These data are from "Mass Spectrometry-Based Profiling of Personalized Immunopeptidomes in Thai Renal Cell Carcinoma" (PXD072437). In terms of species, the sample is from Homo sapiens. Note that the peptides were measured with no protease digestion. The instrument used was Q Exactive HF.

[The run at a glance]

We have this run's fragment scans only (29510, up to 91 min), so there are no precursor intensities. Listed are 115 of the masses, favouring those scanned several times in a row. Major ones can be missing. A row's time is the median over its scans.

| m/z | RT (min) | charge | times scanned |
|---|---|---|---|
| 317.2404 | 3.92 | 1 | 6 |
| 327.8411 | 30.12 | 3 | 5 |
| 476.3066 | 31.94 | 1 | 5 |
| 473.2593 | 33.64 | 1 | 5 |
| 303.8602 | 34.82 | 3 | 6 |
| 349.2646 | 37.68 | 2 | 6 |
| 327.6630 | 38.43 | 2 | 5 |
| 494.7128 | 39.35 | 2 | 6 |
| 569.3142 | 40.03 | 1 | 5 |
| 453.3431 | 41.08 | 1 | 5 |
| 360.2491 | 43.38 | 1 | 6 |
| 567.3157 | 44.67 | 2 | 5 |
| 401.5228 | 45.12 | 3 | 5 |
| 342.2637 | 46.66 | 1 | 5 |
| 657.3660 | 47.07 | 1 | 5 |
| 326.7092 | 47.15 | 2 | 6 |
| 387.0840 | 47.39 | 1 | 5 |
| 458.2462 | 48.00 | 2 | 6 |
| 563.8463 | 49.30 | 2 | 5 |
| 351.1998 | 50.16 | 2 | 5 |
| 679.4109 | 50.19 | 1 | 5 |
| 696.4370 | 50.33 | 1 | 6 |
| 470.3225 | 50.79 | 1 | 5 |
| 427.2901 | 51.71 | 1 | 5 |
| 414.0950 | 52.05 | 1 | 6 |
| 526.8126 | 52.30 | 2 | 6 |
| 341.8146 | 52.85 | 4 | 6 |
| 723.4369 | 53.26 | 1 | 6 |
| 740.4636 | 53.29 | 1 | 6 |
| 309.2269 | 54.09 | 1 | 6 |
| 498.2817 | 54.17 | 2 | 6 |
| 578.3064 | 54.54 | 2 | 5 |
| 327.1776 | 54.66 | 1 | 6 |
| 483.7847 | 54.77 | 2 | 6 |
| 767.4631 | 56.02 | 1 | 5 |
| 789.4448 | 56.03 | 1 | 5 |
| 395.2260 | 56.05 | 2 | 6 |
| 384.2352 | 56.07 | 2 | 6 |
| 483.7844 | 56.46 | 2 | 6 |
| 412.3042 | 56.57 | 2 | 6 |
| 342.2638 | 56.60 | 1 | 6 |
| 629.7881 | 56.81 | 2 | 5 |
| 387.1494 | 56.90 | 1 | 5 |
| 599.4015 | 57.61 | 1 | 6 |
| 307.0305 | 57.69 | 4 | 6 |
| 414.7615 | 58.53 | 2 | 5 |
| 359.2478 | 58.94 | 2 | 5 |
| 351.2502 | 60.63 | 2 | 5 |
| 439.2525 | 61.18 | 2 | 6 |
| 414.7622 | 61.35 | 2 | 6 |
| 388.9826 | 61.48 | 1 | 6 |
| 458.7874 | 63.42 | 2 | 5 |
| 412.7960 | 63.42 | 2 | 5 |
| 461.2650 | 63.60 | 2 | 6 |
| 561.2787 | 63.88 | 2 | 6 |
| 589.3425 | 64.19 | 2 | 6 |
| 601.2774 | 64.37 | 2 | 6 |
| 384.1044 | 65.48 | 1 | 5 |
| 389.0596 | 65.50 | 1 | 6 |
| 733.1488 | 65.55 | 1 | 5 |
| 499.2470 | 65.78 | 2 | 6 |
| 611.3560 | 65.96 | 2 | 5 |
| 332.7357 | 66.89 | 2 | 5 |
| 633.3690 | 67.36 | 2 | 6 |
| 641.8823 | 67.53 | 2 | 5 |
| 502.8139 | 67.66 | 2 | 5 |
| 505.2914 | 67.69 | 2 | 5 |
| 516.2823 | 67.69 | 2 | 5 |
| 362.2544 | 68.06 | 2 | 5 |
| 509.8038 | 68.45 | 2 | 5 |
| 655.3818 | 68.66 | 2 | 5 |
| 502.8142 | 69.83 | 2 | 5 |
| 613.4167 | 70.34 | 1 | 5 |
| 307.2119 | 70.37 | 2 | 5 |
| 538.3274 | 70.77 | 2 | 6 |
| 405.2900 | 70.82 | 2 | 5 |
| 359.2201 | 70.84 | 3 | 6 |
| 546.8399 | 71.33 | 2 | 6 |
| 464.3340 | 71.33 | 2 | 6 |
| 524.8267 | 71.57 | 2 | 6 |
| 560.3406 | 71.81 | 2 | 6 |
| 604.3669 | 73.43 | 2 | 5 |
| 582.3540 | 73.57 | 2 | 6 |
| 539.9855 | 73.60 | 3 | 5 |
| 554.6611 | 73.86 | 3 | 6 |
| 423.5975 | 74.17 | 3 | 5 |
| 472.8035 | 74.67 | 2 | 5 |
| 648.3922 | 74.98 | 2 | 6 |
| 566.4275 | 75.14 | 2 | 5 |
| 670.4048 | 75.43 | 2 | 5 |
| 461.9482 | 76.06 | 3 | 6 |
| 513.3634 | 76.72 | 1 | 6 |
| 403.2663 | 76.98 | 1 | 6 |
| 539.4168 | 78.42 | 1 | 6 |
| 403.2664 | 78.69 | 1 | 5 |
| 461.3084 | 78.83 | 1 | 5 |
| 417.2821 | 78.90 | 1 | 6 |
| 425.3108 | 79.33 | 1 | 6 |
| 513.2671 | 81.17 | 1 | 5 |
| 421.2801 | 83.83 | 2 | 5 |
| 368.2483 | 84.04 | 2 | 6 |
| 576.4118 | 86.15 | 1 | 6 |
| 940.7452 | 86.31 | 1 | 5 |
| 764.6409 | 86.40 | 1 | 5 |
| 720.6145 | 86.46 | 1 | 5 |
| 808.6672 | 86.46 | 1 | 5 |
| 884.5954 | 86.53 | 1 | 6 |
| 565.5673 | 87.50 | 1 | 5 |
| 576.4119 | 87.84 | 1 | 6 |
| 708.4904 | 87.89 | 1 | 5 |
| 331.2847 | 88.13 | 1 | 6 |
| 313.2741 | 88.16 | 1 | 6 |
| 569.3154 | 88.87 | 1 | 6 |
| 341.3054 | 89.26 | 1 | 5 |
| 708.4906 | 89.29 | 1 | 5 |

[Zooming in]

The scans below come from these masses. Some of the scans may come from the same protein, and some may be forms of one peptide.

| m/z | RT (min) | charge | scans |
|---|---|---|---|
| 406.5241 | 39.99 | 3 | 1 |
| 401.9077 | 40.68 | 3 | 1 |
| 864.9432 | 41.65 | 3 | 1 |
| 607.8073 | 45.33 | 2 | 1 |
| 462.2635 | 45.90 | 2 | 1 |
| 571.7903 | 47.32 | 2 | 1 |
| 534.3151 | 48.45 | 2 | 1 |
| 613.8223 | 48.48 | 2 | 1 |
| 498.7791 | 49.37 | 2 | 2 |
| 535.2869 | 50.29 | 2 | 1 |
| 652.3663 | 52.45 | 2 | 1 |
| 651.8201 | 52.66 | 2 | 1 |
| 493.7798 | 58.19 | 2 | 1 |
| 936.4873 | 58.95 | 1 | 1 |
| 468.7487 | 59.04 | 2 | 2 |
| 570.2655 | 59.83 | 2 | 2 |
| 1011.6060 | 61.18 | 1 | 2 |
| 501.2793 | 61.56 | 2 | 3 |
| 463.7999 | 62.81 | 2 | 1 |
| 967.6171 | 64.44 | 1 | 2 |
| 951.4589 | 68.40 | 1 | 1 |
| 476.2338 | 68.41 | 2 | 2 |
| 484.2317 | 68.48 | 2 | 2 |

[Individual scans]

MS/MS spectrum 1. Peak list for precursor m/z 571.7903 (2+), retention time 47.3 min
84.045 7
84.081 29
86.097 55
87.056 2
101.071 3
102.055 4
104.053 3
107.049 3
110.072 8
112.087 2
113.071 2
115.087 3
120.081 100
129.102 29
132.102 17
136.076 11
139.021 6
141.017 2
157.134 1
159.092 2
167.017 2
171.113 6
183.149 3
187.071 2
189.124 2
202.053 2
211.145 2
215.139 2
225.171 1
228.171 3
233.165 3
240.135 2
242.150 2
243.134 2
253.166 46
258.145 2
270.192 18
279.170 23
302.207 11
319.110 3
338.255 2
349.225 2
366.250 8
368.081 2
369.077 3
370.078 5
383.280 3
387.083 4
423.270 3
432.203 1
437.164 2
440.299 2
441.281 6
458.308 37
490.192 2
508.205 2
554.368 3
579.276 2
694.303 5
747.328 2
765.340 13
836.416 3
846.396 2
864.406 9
Possible sequences:
#1 KESSFDAVFL (0.99)
From: UDP-glucuronosyltransferase 1A8 (UGT1A8, Q9HAW9) (or a close relative)
Fragment matches:
- immonium E-H2O, 84.045
- immonium K-NH3, 84.081
- immonium L/I, 86.097
- immonium E, 102.055
- immonium F, 120.081
- y1, 132.102
- internal AV, 171.113
- internal DA, 187.071
- b2-H2O, 240.135
- b2, 258.145
- y2, 279.170
- b4, 432.203
- internal SSFD, 437.164
- b5, 579.276
- b6, 694.303
- b7-H2O, 747.328
- b7, 765.340
- a8, 836.416
- b8-H2O, 846.396
- b8, 864.406

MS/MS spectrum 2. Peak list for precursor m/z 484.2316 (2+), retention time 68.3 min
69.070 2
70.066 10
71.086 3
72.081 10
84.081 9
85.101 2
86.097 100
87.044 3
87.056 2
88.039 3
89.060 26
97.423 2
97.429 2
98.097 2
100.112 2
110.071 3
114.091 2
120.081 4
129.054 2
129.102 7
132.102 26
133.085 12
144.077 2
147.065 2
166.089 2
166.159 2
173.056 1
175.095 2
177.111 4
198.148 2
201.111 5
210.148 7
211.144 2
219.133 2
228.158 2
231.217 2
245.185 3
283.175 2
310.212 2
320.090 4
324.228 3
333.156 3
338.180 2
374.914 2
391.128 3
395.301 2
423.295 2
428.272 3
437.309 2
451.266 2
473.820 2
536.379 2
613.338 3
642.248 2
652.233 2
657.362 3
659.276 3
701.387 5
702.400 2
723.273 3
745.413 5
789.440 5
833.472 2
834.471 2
Possible sequences:
#1 DGM[+15.9949]AFNALI (0.99)
From: Spectrin beta chain, non-erythrocytic 1 (SPTBN1, Q01082)
Fragment matches:
- immonium L/I, 86.097
- immonium N, 87.056
- a1, 88.039
- y1-H2O, 114.091
- immonium F, 120.081
- y1, 132.102
- b2, 173.056
- y2, 245.185
- b3, 320.090
- internal AFN, 333.156
- b4, 391.128
- b6, 652.233
- b7-CH4SO, 659.276
- b7, 723.273

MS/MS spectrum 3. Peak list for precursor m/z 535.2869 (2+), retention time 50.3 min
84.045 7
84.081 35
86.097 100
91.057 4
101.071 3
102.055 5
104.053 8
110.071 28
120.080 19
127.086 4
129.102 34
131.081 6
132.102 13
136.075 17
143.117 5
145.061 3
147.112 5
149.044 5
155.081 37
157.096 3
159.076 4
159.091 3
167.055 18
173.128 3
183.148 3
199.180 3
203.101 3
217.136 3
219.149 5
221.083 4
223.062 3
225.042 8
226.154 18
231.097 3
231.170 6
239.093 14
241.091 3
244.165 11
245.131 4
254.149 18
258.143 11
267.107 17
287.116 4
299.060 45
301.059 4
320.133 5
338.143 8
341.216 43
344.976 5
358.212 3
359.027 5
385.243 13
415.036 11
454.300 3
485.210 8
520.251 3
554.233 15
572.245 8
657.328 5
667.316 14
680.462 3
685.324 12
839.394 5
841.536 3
Possible sequences:
#1 HEAFSIPGVL (0.99)
From: F-box only protein 38 (FBXO38, Q6PIJ6)
Fragment matches:
- immonium E-H2O, 84.045
- immonium L/I, 86.097
- immonium E, 102.055
- immonium H, 110.071
- immonium F, 120.080
- y1, 132.102
- y2, 231.170
- internal PGV, 254.149
- b2, 267.107
- b3-H2O, 320.133
- b3, 338.143
- y4, 385.243
- b4, 485.210
- b5-H2O, 554.233
- b5, 572.245
- a6, 657.328
- b6-H2O, 667.316
- b6, 685.324
- b8, 839.394

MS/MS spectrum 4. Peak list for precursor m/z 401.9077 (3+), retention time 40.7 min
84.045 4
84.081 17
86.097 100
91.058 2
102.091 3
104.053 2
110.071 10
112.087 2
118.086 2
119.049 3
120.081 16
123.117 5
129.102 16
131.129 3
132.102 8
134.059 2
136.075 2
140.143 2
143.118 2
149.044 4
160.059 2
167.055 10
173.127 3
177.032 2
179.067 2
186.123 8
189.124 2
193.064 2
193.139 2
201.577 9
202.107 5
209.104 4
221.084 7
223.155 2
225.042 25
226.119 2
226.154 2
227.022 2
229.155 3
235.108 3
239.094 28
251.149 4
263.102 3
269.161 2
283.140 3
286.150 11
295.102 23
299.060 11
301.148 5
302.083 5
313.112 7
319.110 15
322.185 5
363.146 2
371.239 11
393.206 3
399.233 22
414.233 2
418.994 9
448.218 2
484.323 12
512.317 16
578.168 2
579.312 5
Possible sequences:
#1 RELLLGKDFL (0.95)
From: Zinc finger protein 264 (ZNF264, O43296)
Fragment matches:
- immonium E-H2O, 84.045
- immonium K-NH3, 84.081
- immonium L/I, 86.097
- immonium R-NH3, 112.087
- immonium F, 120.081
- y1, 132.102
- b2, 286.150
- internal GKD, 301.148
- a3, 371.239
- b3, 399.233
- internal LGKD, 414.233
- internal GKDF, 448.218
- a4, 484.323
- b4, 512.317
- y5, 579.312

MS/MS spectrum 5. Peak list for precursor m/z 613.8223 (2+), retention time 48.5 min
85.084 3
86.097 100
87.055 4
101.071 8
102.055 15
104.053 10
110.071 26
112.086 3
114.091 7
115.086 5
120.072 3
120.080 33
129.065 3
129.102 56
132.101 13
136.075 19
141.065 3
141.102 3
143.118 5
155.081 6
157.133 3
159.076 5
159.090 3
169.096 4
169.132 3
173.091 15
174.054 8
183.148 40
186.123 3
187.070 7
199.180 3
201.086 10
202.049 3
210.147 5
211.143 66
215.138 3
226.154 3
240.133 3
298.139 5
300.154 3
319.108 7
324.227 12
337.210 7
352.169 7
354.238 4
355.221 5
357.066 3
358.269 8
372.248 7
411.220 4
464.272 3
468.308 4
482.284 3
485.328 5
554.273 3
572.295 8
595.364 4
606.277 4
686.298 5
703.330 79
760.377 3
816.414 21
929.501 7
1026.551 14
Possible sequences:
#1 AEPLLPWNRM (0.99)
From: 5'-3' exoribonuclease 2 (XRN2, Q9H0D6)
Fragment matches:
- immonium L/I, 86.097
- immonium N, 87.055
- immonium E, 102.055
- immonium M, 104.053
- immonium R-NH3, 112.086
- immonium W, 159.090
- a2, 173.091
- b2, 201.086
- b3, 298.139
- internal PLL, 324.227
- y5^2, 352.169
- b4, 411.220
- y4, 606.277
- y5-NH3, 686.298
- y5, 703.330
- y6, 816.414
- y7, 929.501
- y8, 1026.551

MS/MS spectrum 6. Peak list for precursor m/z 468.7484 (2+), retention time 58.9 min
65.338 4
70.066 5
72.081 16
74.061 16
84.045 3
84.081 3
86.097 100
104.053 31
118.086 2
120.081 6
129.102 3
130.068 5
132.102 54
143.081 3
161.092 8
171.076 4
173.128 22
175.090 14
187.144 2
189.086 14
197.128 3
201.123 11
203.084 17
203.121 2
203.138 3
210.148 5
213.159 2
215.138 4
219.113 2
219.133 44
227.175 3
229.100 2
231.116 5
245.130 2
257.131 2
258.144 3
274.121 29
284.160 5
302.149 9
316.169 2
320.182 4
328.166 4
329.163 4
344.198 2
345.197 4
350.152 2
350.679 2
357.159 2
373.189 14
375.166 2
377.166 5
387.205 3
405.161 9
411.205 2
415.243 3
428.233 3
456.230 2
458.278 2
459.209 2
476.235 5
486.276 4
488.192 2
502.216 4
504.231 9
Possible sequences:
#1 MAAMVLTSL (0.99)
From: Zinc finger protein 395 (ZNF395, Q9H8N7)
Fragment matches:
- immonium V, 72.081
- immonium T, 74.061
- immonium L/I, 86.097
- immonium M, 104.053
- y1, 132.102
- internal AA, 143.081
- internal TS-CO, 161.092
- internal TS-H2O, 171.076
- a2, 175.090
- internal LT-CO, 187.144
- internal TS, 189.086
- internal LT-H2O, 197.128
- y2-H2O, 201.123
- b2, 203.084
- internal MV-CO, 203.121
- internal VL, 213.159
- internal LT, 215.138
- y2, 219.133
- internal MV, 231.116
- b3, 274.121
- y3, 320.182
- internal MVL, 344.198
- internal AAMV, 373.189
- a4, 377.166
- b4, 405.161
- a5, 476.235
- b5, 504.231

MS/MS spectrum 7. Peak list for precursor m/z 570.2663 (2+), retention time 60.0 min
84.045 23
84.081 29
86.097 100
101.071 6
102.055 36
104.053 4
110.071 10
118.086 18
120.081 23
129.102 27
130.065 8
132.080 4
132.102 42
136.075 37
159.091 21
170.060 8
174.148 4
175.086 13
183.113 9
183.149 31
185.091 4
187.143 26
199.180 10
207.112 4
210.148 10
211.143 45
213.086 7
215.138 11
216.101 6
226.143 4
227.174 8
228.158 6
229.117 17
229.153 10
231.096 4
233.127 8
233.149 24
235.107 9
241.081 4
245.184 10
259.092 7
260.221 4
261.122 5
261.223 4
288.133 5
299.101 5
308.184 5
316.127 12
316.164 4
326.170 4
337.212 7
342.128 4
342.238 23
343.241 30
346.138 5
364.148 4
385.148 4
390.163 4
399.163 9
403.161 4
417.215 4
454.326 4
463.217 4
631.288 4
Possible sequences:
#1 WESFVEETL (0.95)
From: Serine/threonine-protein phosphatase 6 regulatory subunit 2 (PPP6R2, O75170)
Fragment matches:
- immonium E-H2O, 84.045
- immonium L/I, 86.097
- immonium E, 102.055
- immonium F, 120.081
- y1, 132.102
- immonium W, 159.091
- y2-H2O, 215.138
- y2, 233.149
- a2, 288.133
- b2, 316.127
- internal ESF-H2O, 346.138
- internal ESF, 364.148
- b3-H2O, 385.148
- b3, 403.161
- internal ESFV, 463.217
- b5-H2O, 631.288

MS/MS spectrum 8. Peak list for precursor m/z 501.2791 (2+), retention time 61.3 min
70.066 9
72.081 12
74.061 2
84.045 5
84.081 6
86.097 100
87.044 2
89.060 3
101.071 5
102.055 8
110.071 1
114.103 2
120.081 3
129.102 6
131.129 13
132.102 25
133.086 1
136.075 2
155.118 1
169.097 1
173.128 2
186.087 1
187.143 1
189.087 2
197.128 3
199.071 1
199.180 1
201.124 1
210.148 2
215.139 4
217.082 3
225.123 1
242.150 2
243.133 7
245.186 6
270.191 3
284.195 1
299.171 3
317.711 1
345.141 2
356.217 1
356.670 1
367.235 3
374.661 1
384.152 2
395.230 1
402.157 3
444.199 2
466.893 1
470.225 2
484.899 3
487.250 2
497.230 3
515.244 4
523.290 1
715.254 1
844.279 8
Possible sequences:
#1 SEQGLIEIL (0.98)
From: Programmed cell death protein 5 (PDCD5, O14737)
Fragment matches:
- immonium E-H2O, 84.045
- immonium L/I, 86.097
- immonium Q, 101.071
- immonium E, 102.055
- y1, 132.102
- internal QG, 186.087
- a2, 189.087
- b2-H2O, 199.071
- internal IE-CO, 215.139
- b2, 217.082
- internal IE-H2O, 225.123
- internal IE, 243.133
- y2, 245.186
- internal GLI, 284.195
- internal QGL, 299.171
- b3, 345.141
- y3-H2O, 356.217
- b4-H2O, 384.152
- b4, 402.157
- a5, 487.250
- b5-H2O, 497.230
- b5, 515.244

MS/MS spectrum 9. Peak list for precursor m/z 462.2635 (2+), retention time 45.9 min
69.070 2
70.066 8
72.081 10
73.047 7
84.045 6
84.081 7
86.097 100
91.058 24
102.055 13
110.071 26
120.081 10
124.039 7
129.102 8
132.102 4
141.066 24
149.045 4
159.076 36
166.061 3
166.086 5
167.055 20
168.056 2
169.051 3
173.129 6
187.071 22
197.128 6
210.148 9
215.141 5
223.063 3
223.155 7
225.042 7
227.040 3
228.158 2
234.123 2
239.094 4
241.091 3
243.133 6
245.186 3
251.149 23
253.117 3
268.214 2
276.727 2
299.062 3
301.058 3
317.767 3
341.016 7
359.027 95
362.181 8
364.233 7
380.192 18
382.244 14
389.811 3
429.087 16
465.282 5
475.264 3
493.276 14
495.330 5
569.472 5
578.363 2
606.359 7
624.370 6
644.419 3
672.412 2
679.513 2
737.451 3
Possible sequences:
#1 GEIEIHLL (0.99)
From: Coiled-coil domain-containing protein 146 (CCDC146, Q8IYE0)
Fragment matches:
- immonium E-H2O, 84.045
- immonium L/I, 86.097
- immonium E, 102.055
- immonium H, 110.071
- y1, 132.102
- a2, 159.076
- b2, 187.071
- y2, 245.186
- internal EIH-H2O, 362.181
- y3-H2O, 364.233
- internal EIH, 380.192
- y3, 382.244
- internal IEIH, 493.276
- y4, 495.330
- y5-H2O, 606.359
- y5, 624.370
- y6, 737.451

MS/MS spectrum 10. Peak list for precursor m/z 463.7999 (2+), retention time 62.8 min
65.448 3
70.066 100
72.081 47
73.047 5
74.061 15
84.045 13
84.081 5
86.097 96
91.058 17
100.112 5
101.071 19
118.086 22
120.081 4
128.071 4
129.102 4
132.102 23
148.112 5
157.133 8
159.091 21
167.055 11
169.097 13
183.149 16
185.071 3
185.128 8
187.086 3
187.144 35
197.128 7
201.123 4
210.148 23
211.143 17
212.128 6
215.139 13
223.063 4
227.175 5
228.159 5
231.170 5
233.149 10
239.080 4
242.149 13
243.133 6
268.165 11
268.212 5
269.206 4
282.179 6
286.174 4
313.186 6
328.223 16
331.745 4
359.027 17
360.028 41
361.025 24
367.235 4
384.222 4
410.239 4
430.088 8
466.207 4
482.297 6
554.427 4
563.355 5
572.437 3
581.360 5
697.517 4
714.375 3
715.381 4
Possible sequences:
#1 TILATVPLV (0.65)
#2 PLAISVITL (0.15)
Another sequence also explains some of the peaks.
From: Sterol regulatory element-binding protein 1 (SREBF1, P36956), if the peptide is right
Fragment matches (first sequence):
- immonium P, 70.066
- immonium V, 72.081
- a1, 74.061
- immonium L/I, 86.097
- y1, 118.086
- internal LA-CO, 157.133
- internal PL-CO, 183.149
- internal LA, 185.128
- a2, 187.144
- b2-H2O, 197.128
- internal TV, 201.123
- internal PL, 211.143
- b2, 215.139
- internal IL, 227.175
- y2, 231.170
- internal LAT-H2O, 268.165
- internal LAT, 286.174
- b3, 328.223
- b5-H2O, 482.297
- b6-H2O, 581.360

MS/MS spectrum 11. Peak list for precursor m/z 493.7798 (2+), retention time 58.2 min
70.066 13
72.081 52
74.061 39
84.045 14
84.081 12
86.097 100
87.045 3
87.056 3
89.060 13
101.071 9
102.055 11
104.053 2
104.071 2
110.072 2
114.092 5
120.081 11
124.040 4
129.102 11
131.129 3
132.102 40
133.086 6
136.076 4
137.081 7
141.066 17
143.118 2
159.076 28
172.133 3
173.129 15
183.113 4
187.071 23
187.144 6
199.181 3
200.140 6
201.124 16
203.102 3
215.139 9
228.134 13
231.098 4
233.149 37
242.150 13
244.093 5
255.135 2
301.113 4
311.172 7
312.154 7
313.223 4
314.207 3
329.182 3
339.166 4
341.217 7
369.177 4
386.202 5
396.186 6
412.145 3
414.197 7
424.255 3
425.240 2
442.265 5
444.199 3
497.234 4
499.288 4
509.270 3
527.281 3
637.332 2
Possible sequences:
#1 GEGGLLQVTL (0.99)
From: MAP kinase-activating death domain protein (MADD, Q8WXG6)
Fragment matches:
- immonium V, 72.081
- immonium T, 74.061
- immonium E-H2O, 84.045
- immonium L/I, 86.097
- immonium Q, 101.071
- immonium E, 102.055
- y1-H2O, 114.092
- y1, 132.102
- a2, 159.076
- internal VT-CO, 173.129
- internal VT-H2O, 183.113
- b2, 187.071
- internal QV-CO, 200.140
- internal VT, 201.124
- y2-H2O, 215.139
- internal QV, 228.134
- y2, 233.149
- internal LQ, 242.150
- b3, 244.093
- b4, 301.113
- internal QVT-H2O, 311.172
- y3-H2O, 314.207
- internal QVT, 329.182
- internal LQV, 341.217
- a5, 386.202
- b5-H2O, 396.186
- b5, 414.197
- y4-H2O, 442.265
- a6, 499.288
- b6-H2O, 509.270
- b6, 527.281
- b7-H2O, 637.332

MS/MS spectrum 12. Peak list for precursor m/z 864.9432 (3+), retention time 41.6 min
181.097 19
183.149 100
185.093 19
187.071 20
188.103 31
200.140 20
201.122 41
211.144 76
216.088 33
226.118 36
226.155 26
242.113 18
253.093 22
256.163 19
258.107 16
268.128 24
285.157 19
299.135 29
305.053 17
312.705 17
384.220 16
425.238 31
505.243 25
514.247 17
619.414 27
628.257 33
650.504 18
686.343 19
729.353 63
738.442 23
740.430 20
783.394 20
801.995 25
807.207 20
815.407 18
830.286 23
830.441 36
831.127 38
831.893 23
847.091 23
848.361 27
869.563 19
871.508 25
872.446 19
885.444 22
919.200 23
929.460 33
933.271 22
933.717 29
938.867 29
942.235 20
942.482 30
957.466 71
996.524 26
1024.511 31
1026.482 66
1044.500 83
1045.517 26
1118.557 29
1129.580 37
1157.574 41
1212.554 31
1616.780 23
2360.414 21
Possible sequences: not identified

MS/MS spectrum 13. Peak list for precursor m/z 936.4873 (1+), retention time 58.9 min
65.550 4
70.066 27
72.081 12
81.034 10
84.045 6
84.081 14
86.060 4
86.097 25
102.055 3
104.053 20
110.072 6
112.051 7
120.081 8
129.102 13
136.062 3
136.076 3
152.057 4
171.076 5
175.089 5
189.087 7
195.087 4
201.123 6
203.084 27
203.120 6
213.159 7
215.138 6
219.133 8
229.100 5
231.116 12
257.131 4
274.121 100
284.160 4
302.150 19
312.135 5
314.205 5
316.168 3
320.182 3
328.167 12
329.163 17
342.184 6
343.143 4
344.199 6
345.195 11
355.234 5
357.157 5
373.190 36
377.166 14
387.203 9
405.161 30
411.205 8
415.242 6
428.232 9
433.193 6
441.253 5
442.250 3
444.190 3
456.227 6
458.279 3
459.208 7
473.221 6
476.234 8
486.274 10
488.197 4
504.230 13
The same neutral mass as scan 6, in a different charge state and at about the same time. The peaks in common include scan 6's b2, b3, b4, b5, y2 and y3.
Possible sequences:
#1 MAAMVLTSL (0.99)
From: Zinc finger protein 395 (ZNF395, Q9H8N7)
Fragment matches:
- immonium V, 72.081
- immonium L/I, 86.097
- immonium M, 104.053
- a2, 175.089
- y2-H2O, 201.123
- b2, 203.084
- y2, 219.133
- b3, 274.121
- internal AMV, 302.150
- internal VLT, 314.205
- y3, 320.182
- internal MVL, 344.199
- internal AAMV, 373.190
- a4, 377.166
- b4, 405.161
- a5, 476.234
- b5, 504.230

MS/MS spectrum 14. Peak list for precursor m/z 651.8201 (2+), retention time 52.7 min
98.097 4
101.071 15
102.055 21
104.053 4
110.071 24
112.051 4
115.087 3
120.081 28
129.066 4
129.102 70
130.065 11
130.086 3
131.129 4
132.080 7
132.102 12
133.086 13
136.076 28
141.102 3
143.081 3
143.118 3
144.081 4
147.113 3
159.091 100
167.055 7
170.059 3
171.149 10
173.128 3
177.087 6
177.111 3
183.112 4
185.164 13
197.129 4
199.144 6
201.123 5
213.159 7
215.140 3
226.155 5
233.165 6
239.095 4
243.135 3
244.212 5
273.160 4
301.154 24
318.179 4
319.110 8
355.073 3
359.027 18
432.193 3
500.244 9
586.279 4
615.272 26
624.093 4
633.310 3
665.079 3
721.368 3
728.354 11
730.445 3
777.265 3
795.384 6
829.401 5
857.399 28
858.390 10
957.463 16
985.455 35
Possible sequences:
#1 REVDDLEQWI (0.99)
From: Spectrin beta chain, non-erythrocytic 1 (SPTBN1, Q01082)
Fragment matches:
- immonium Q, 101.071
- immonium E, 102.055
- y1, 132.102
- immonium W, 159.091
- y2, 318.179
- b4, 500.244
- b5, 615.272
- b6, 728.354
- a7, 829.401
- b7, 857.399
- a8, 957.463
- b8, 985.455

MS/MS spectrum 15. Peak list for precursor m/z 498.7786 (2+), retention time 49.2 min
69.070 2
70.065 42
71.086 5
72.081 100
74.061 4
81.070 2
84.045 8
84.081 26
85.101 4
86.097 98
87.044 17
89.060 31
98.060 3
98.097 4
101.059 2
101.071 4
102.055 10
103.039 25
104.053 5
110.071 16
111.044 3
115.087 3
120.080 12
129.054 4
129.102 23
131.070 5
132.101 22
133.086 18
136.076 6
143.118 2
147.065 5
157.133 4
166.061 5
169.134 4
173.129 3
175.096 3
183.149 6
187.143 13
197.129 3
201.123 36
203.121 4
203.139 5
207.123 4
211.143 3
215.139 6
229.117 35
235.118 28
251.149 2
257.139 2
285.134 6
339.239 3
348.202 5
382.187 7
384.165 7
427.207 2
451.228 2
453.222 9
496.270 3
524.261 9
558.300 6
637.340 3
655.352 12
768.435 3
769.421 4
Possible sequences:
#1 VEIPHFAAL (0.98)
From: Ankyrin-2 (ANK2, Q01484)
Fragment matches:
- immonium P, 70.065
- immonium V, 72.081
- immonium E-H2O, 84.045
- immonium L/I, 86.097
- immonium E, 102.055
- immonium H, 110.071
- immonium F, 120.080
- y1, 132.101
- internal IP-CO, 183.149
- a2, 201.123
- y2, 203.139
- internal PH-CO, 207.123
- internal IP, 211.143
- b2, 229.117
- internal PH, 235.118
- internal HF-CO, 257.139
- internal HF, 285.134
- internal IPH, 348.202
- internal PHF, 382.187
- internal HFAA, 427.207
- internal PHFA, 453.222
- internal PHFAA, 524.261
- y5, 558.300
- y6, 655.352
- y7, 768.435

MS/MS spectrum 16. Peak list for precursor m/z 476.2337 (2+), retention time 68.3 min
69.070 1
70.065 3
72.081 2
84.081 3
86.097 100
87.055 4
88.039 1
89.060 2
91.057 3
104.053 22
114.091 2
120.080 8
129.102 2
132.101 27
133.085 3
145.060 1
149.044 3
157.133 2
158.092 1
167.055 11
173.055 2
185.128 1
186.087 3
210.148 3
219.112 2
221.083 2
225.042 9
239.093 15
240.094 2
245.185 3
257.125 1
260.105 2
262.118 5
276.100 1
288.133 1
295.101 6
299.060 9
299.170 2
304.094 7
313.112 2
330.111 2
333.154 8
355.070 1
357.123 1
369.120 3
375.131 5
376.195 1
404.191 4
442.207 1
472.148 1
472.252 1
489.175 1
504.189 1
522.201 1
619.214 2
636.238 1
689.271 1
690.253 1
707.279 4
Relative to scan 2, this peptide measures about 16.00 Da lighter. The peaks in common include scan 2's b2, y1 and y2. Moved by the same mass: scan 2's b3 to 304.094, b4 to 375.131, b6 to 636.238, b7 to 707.279.
Possible sequences:
#1 DGMAFNALI (0.99)
From: Spectrin beta chain, non-erythrocytic 1 (SPTBN1, Q01082)
Fragment matches:
- immonium L/I, 86.097
- immonium N, 87.055
- a1, 88.039
- immonium M, 104.053
- y1-H2O, 114.091
- immonium F, 120.080
- y1, 132.101
- a2, 145.060
- internal AL-CO, 157.133
- internal NA-CO, 158.092
- b2, 173.055
- internal AL, 185.128
- internal NA, 186.087
- internal AF, 219.112
- y2, 245.185
- internal GMA, 260.105
- internal FN, 262.118
- a3, 276.100
- internal NAL, 299.170
- b3, 304.094
- internal AFN, 333.154
- b4-H2O, 357.123
- b4, 375.131
- internal AFNA, 404.191
- b5-H2O, 504.189
- b5, 522.201
- b6-NH3, 619.214
- b6, 636.238
- b7-H2O, 689.271
- b7-NH3, 690.253
- b7, 707.279

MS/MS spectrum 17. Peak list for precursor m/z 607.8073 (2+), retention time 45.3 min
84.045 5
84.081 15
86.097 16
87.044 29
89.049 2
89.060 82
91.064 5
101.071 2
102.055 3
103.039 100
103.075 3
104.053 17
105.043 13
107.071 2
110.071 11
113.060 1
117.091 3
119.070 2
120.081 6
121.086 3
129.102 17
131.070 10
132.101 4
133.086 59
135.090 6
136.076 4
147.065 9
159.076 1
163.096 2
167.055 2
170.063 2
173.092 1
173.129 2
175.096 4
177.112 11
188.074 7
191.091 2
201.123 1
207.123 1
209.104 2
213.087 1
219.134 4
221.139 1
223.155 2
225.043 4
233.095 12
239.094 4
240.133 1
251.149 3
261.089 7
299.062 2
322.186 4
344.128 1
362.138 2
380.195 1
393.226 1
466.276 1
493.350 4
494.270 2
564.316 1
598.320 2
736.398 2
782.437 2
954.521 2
Possible sequences:
#1 METALAHLESL (0.90)
From: E3 ubiquitin-protein ligase Praja-2 (PJA2, O43164) (or a close relative)
Fragment matches:
- immonium E-H2O, 84.045
- immonium L/I, 86.097
- immonium E, 102.055
- immonium M, 104.053
- immonium H, 110.071
- y1, 132.101
- y2-H2O, 201.123
- y2, 219.134
- a2, 233.095
- b2, 261.089
- b3-H2O, 344.128
- b3, 362.138
- y5, 598.320
- y7, 782.437
- y9, 954.521

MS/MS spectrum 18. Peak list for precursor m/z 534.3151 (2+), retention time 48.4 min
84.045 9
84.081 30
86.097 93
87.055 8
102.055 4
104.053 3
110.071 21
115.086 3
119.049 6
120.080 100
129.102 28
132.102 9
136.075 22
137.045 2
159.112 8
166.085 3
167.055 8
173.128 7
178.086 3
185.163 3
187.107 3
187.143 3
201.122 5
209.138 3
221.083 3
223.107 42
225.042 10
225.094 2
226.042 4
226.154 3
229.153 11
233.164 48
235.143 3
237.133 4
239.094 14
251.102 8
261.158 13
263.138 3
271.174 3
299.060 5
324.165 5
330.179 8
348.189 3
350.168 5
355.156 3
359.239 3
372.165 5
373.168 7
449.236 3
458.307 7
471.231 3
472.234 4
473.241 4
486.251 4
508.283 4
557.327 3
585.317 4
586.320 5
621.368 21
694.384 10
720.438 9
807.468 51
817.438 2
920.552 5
Possible sequences:
#1 FLSVYVARL (0.99)
From: ATP-binding cassette sub-family D member 1 (ABCD1, P33897)
Fragment matches:
- immonium L/I, 86.097
- immonium F, 120.080
- y1, 132.102
- immonium Y, 136.075
- internal SV-CO, 159.112
- internal LS-CO, 173.128
- internal SV, 187.107
- internal LS, 201.122
- a2, 233.164
- internal VY-CO, 235.143
- b2, 261.158
- internal VY, 263.138
- y2-NH3, 271.174
- b3-H2O, 330.179
- b3, 348.189
- internal SVY, 350.168
- y3, 359.239
- internal SVYV, 449.236
- y4, 458.307
- y5, 621.368
- y6, 720.438
- y7, 807.468
- y8, 920.552

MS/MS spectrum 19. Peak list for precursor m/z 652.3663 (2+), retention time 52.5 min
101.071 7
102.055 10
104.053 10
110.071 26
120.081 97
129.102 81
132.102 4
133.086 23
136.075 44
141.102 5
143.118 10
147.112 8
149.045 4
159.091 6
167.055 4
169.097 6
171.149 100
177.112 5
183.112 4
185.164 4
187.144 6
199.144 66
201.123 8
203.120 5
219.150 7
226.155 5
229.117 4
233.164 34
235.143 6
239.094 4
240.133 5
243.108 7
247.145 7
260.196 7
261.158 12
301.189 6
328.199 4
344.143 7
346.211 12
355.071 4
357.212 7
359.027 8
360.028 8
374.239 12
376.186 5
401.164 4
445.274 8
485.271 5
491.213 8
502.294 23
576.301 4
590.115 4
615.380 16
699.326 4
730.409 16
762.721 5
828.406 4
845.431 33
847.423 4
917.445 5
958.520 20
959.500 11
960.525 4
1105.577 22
Possible sequences:
#1 VVFLDDIGANLK (0.99)
From: Bifunctional epoxide hydrolase 2 (EPHX2, P34913)
Fragment matches:
- immonium F, 120.081
- y1-H2O, 129.102
- y1, 147.112
- a2, 171.149
- b2, 199.144
- internal LD-CO, 201.123
- internal VF-CO, 219.150
- internal LD, 229.117
- internal FL-CO, 233.164
- internal GAN, 243.108
- internal VF, 247.145
- y2, 260.196
- internal FL, 261.158
- b3-H2O, 328.199
- internal LDD, 344.143
- b3, 346.211
- y3-NH3, 357.212
- y3, 374.239
- internal FLD, 376.186
- internal DDIG, 401.164
- y4, 445.274
- y5-NH3, 485.271
- internal FLDD, 491.213
- y5, 502.294
- y6, 615.380
- y7, 730.409
- y8-NH3, 828.406
- y8, 845.431
- y9, 958.520
- y10, 1105.577

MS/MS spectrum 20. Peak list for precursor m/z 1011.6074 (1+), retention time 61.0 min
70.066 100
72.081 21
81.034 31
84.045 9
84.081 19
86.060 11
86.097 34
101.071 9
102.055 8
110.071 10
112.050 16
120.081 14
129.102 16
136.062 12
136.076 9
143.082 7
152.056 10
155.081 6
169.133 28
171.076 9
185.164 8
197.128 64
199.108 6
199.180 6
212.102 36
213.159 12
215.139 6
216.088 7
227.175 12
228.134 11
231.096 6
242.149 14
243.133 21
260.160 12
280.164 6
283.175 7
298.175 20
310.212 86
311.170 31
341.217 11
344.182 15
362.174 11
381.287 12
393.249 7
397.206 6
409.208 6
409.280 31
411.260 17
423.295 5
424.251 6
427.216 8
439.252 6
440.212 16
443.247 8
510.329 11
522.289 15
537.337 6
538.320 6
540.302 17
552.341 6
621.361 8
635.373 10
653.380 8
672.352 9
Possible sequences:
#1 IETPVLVQL (0.90)
Fragment matches:
- immonium P, 70.066
- immonium V, 72.081
- immonium E-H2O, 84.045
- immonium L/I, 86.097
- immonium Q, 101.071
- immonium E, 102.055
- a2, 215.139
- y2-H2O, 242.149
- b2, 243.133
- y2, 260.160
- internal TPV-H2O, 280.164
- internal TPV, 298.175
- internal PVL, 310.212
- y3-H2O, 341.217
- b3, 344.182
- internal PVLV, 409.280
- internal TPVL, 411.260
- internal ETPV, 427.216
- b5-H2O, 522.289
- internal PVLVQ, 537.337
- b5, 540.302
- b6-H2O, 635.373
- b6, 653.380

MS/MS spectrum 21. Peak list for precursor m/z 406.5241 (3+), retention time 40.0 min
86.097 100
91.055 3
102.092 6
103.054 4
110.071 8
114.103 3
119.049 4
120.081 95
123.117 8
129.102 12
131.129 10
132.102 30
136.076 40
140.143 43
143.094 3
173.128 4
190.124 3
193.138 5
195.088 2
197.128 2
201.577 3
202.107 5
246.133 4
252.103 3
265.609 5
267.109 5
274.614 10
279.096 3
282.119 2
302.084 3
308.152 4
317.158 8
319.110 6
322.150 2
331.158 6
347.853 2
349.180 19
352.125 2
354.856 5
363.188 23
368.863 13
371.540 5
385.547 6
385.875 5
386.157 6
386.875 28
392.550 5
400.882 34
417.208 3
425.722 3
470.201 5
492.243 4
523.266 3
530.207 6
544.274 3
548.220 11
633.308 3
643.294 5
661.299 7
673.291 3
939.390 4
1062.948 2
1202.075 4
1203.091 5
Possible sequences:
#1 HEHGSLYDFL (0.99)
From: Activin receptor type-1-like (ACVRL1, P37023)
Fragment matches:
- immonium L/I, 86.097
- immonium H, 110.071
- immonium F, 120.081
- y1, 132.102
- immonium Y, 136.076
- internal HG, 195.088
- b5-H2O^2, 265.609
- b2, 267.109
- b5^2, 274.614
- internal YD, 279.096
- internal HGS, 282.119
- b6-H2O^2, 322.150
- b6^2, 331.158
- b3-H2O, 386.157
- b8^2, 470.201
- b5-H2O, 530.207
- b5, 548.220
- a6, 633.308
- b6-H2O, 643.294
- b6, 661.299
- b8, 939.390

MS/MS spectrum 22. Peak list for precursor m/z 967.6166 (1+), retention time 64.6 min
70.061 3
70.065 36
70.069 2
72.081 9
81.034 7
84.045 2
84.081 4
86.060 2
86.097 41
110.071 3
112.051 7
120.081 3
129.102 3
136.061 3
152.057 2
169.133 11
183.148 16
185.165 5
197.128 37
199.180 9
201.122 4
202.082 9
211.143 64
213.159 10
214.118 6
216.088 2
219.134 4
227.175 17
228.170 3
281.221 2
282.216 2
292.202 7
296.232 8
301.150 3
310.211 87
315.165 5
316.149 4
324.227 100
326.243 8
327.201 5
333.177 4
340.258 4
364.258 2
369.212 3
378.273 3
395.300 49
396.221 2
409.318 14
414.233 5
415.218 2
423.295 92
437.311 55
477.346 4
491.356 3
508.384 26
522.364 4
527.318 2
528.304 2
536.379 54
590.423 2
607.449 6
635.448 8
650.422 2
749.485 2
Possible sequences:
#1 VPLIIVNSI (0.99)
From: Immediate early response 3-interacting protein 1 (IER3IP1, Q9Y5U9)
Fragment matches:
- immonium P, 70.065
- immonium V, 72.081
- immonium L/I, 86.097
- a2, 169.133
- internal PL-CO, 183.148
- internal IV-CO, 185.165
- b2, 197.128
- internal LI-CO, 199.180
- y2-H2O, 201.122
- internal NS, 202.082
- internal PL, 211.143
- internal IV, 213.159
- internal VN, 214.118
- y2, 219.134
- internal LI, 227.175
- a3, 282.216
- internal VNS, 301.150
- b3, 310.211
- y3-H2O, 315.165
- internal PLI, 324.227
- internal IIV, 326.243
- internal IVN, 327.201
- y3, 333.177
- internal LII, 340.258
- a4, 395.300
- y4-H2O, 414.233
- y4-NH3, 415.218
- b4, 423.295
- internal PLII, 437.311
- a5, 508.384
- y5-H2O, 527.318
- y5-NH3, 528.304
- b5, 536.379
- a6, 607.449
- b6, 635.448
- internal PLIIVN, 650.422
- b7, 749.485

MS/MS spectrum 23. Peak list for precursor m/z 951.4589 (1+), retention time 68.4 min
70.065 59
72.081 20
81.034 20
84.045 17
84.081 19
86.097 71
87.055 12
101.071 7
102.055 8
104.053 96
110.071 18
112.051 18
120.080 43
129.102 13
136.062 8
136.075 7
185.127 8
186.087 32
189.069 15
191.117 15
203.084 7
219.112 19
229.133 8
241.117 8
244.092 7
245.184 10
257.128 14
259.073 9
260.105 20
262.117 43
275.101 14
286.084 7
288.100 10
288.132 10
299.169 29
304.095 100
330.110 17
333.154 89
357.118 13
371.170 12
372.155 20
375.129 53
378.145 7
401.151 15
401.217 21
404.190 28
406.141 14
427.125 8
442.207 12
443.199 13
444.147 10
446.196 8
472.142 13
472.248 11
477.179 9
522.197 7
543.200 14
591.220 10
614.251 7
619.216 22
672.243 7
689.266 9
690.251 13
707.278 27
Same neutral mass as scan 16, in a different charge state and at about the same time. The peaks in common include that scan's b3, b4, b5, b7 and y2.
Possible sequences:
#1 DGMAFNALI (0.98)
From: Spectrin beta chain, non-erythrocytic 1 (SPTBN1, Q01082)
Fragment matches:
- immonium L/I, 86.097
- immonium N, 87.055
- immonium M, 104.053
- immonium F, 120.080
- y2, 245.184
- internal GMA, 260.105
- internal NAL, 299.169
- b3, 304.095
- internal AFN, 333.154
- b4-H2O, 357.118
- b4, 375.129
- internal AFNA, 404.190
- b5, 522.197
- b6-NH3, 619.216
- b7-H2O, 689.266
- b7-NH3, 690.251
- b7, 707.278

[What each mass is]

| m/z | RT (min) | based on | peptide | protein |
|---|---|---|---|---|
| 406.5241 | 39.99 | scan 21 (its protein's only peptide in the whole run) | HEHGSLYDFL | ACVRL1 (rests on one peptide) |
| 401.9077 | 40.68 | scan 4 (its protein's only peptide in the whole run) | RELLLGKDFL | ZNF264 (rests on one peptide) |
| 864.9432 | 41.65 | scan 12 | not assigned | - |
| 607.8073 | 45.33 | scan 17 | METALAHLESL | PJA2 (or a close relative) |
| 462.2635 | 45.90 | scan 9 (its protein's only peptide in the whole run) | GEIEIHLL | CCDC146 (rests on one peptide) |
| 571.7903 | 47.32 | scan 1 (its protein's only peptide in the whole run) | KESSFDAVFL | UGT1A8 (or a close relative) (rests on one peptide) |
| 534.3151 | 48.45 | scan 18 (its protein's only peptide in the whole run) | FLSVYVARL | ABCD1 (rests on one peptide) |
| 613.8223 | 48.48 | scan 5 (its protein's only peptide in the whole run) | AEPLLPWNRM | XRN2 (rests on one peptide) |
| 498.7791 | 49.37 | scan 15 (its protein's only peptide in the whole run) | VEIPHFAAL | ANK2 (rests on one peptide) |
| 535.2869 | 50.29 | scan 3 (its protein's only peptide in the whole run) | HEAFSIPGVL | FBXO38 (rests on one peptide) |
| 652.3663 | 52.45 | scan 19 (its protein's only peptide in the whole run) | VVFLDDIGANLK | EPHX2 (rests on one peptide) |
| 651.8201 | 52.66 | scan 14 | REVDDLEQWI | SPTBN1 |
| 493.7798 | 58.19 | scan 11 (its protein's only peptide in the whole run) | GEGGLLQVTL | MADD (rests on one peptide) |
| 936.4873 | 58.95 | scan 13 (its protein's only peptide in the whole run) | MAAMVLTSL | ZNF395 (rests on one peptide) |
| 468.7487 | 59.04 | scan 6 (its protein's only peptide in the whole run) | MAAMVLTSL | ZNF395 (rests on one peptide) |
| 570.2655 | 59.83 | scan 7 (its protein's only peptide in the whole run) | WESFVEETL | PPP6R2 (rests on one peptide) |
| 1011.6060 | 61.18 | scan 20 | IETPVLVQL | - |
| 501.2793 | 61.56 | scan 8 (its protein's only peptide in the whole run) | SEQGLIEIL | PDCD5 (rests on one peptide) |
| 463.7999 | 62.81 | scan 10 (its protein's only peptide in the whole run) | TILATVPLV (uncertain) | SREBF1, if the peptide is right (rests on one peptide) |
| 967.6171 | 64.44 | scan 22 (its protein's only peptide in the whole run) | VPLIIVNSI | IER3IP1 (rests on one peptide) |
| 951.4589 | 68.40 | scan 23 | DGMAFNALI | SPTBN1 |
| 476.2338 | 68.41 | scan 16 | DGMAFNALI | SPTBN1 |
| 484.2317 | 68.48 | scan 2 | DGM[+15.9949]AFNALI | SPTBN1 |

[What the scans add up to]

- Scans 2, 14, 16 and 23: 2 peptides of Spectrin beta chain, non-erythrocytic 1 (SPTBN1, Q01082). These scans cover residues 204-212 and 1705-1714 of its 2364 residues.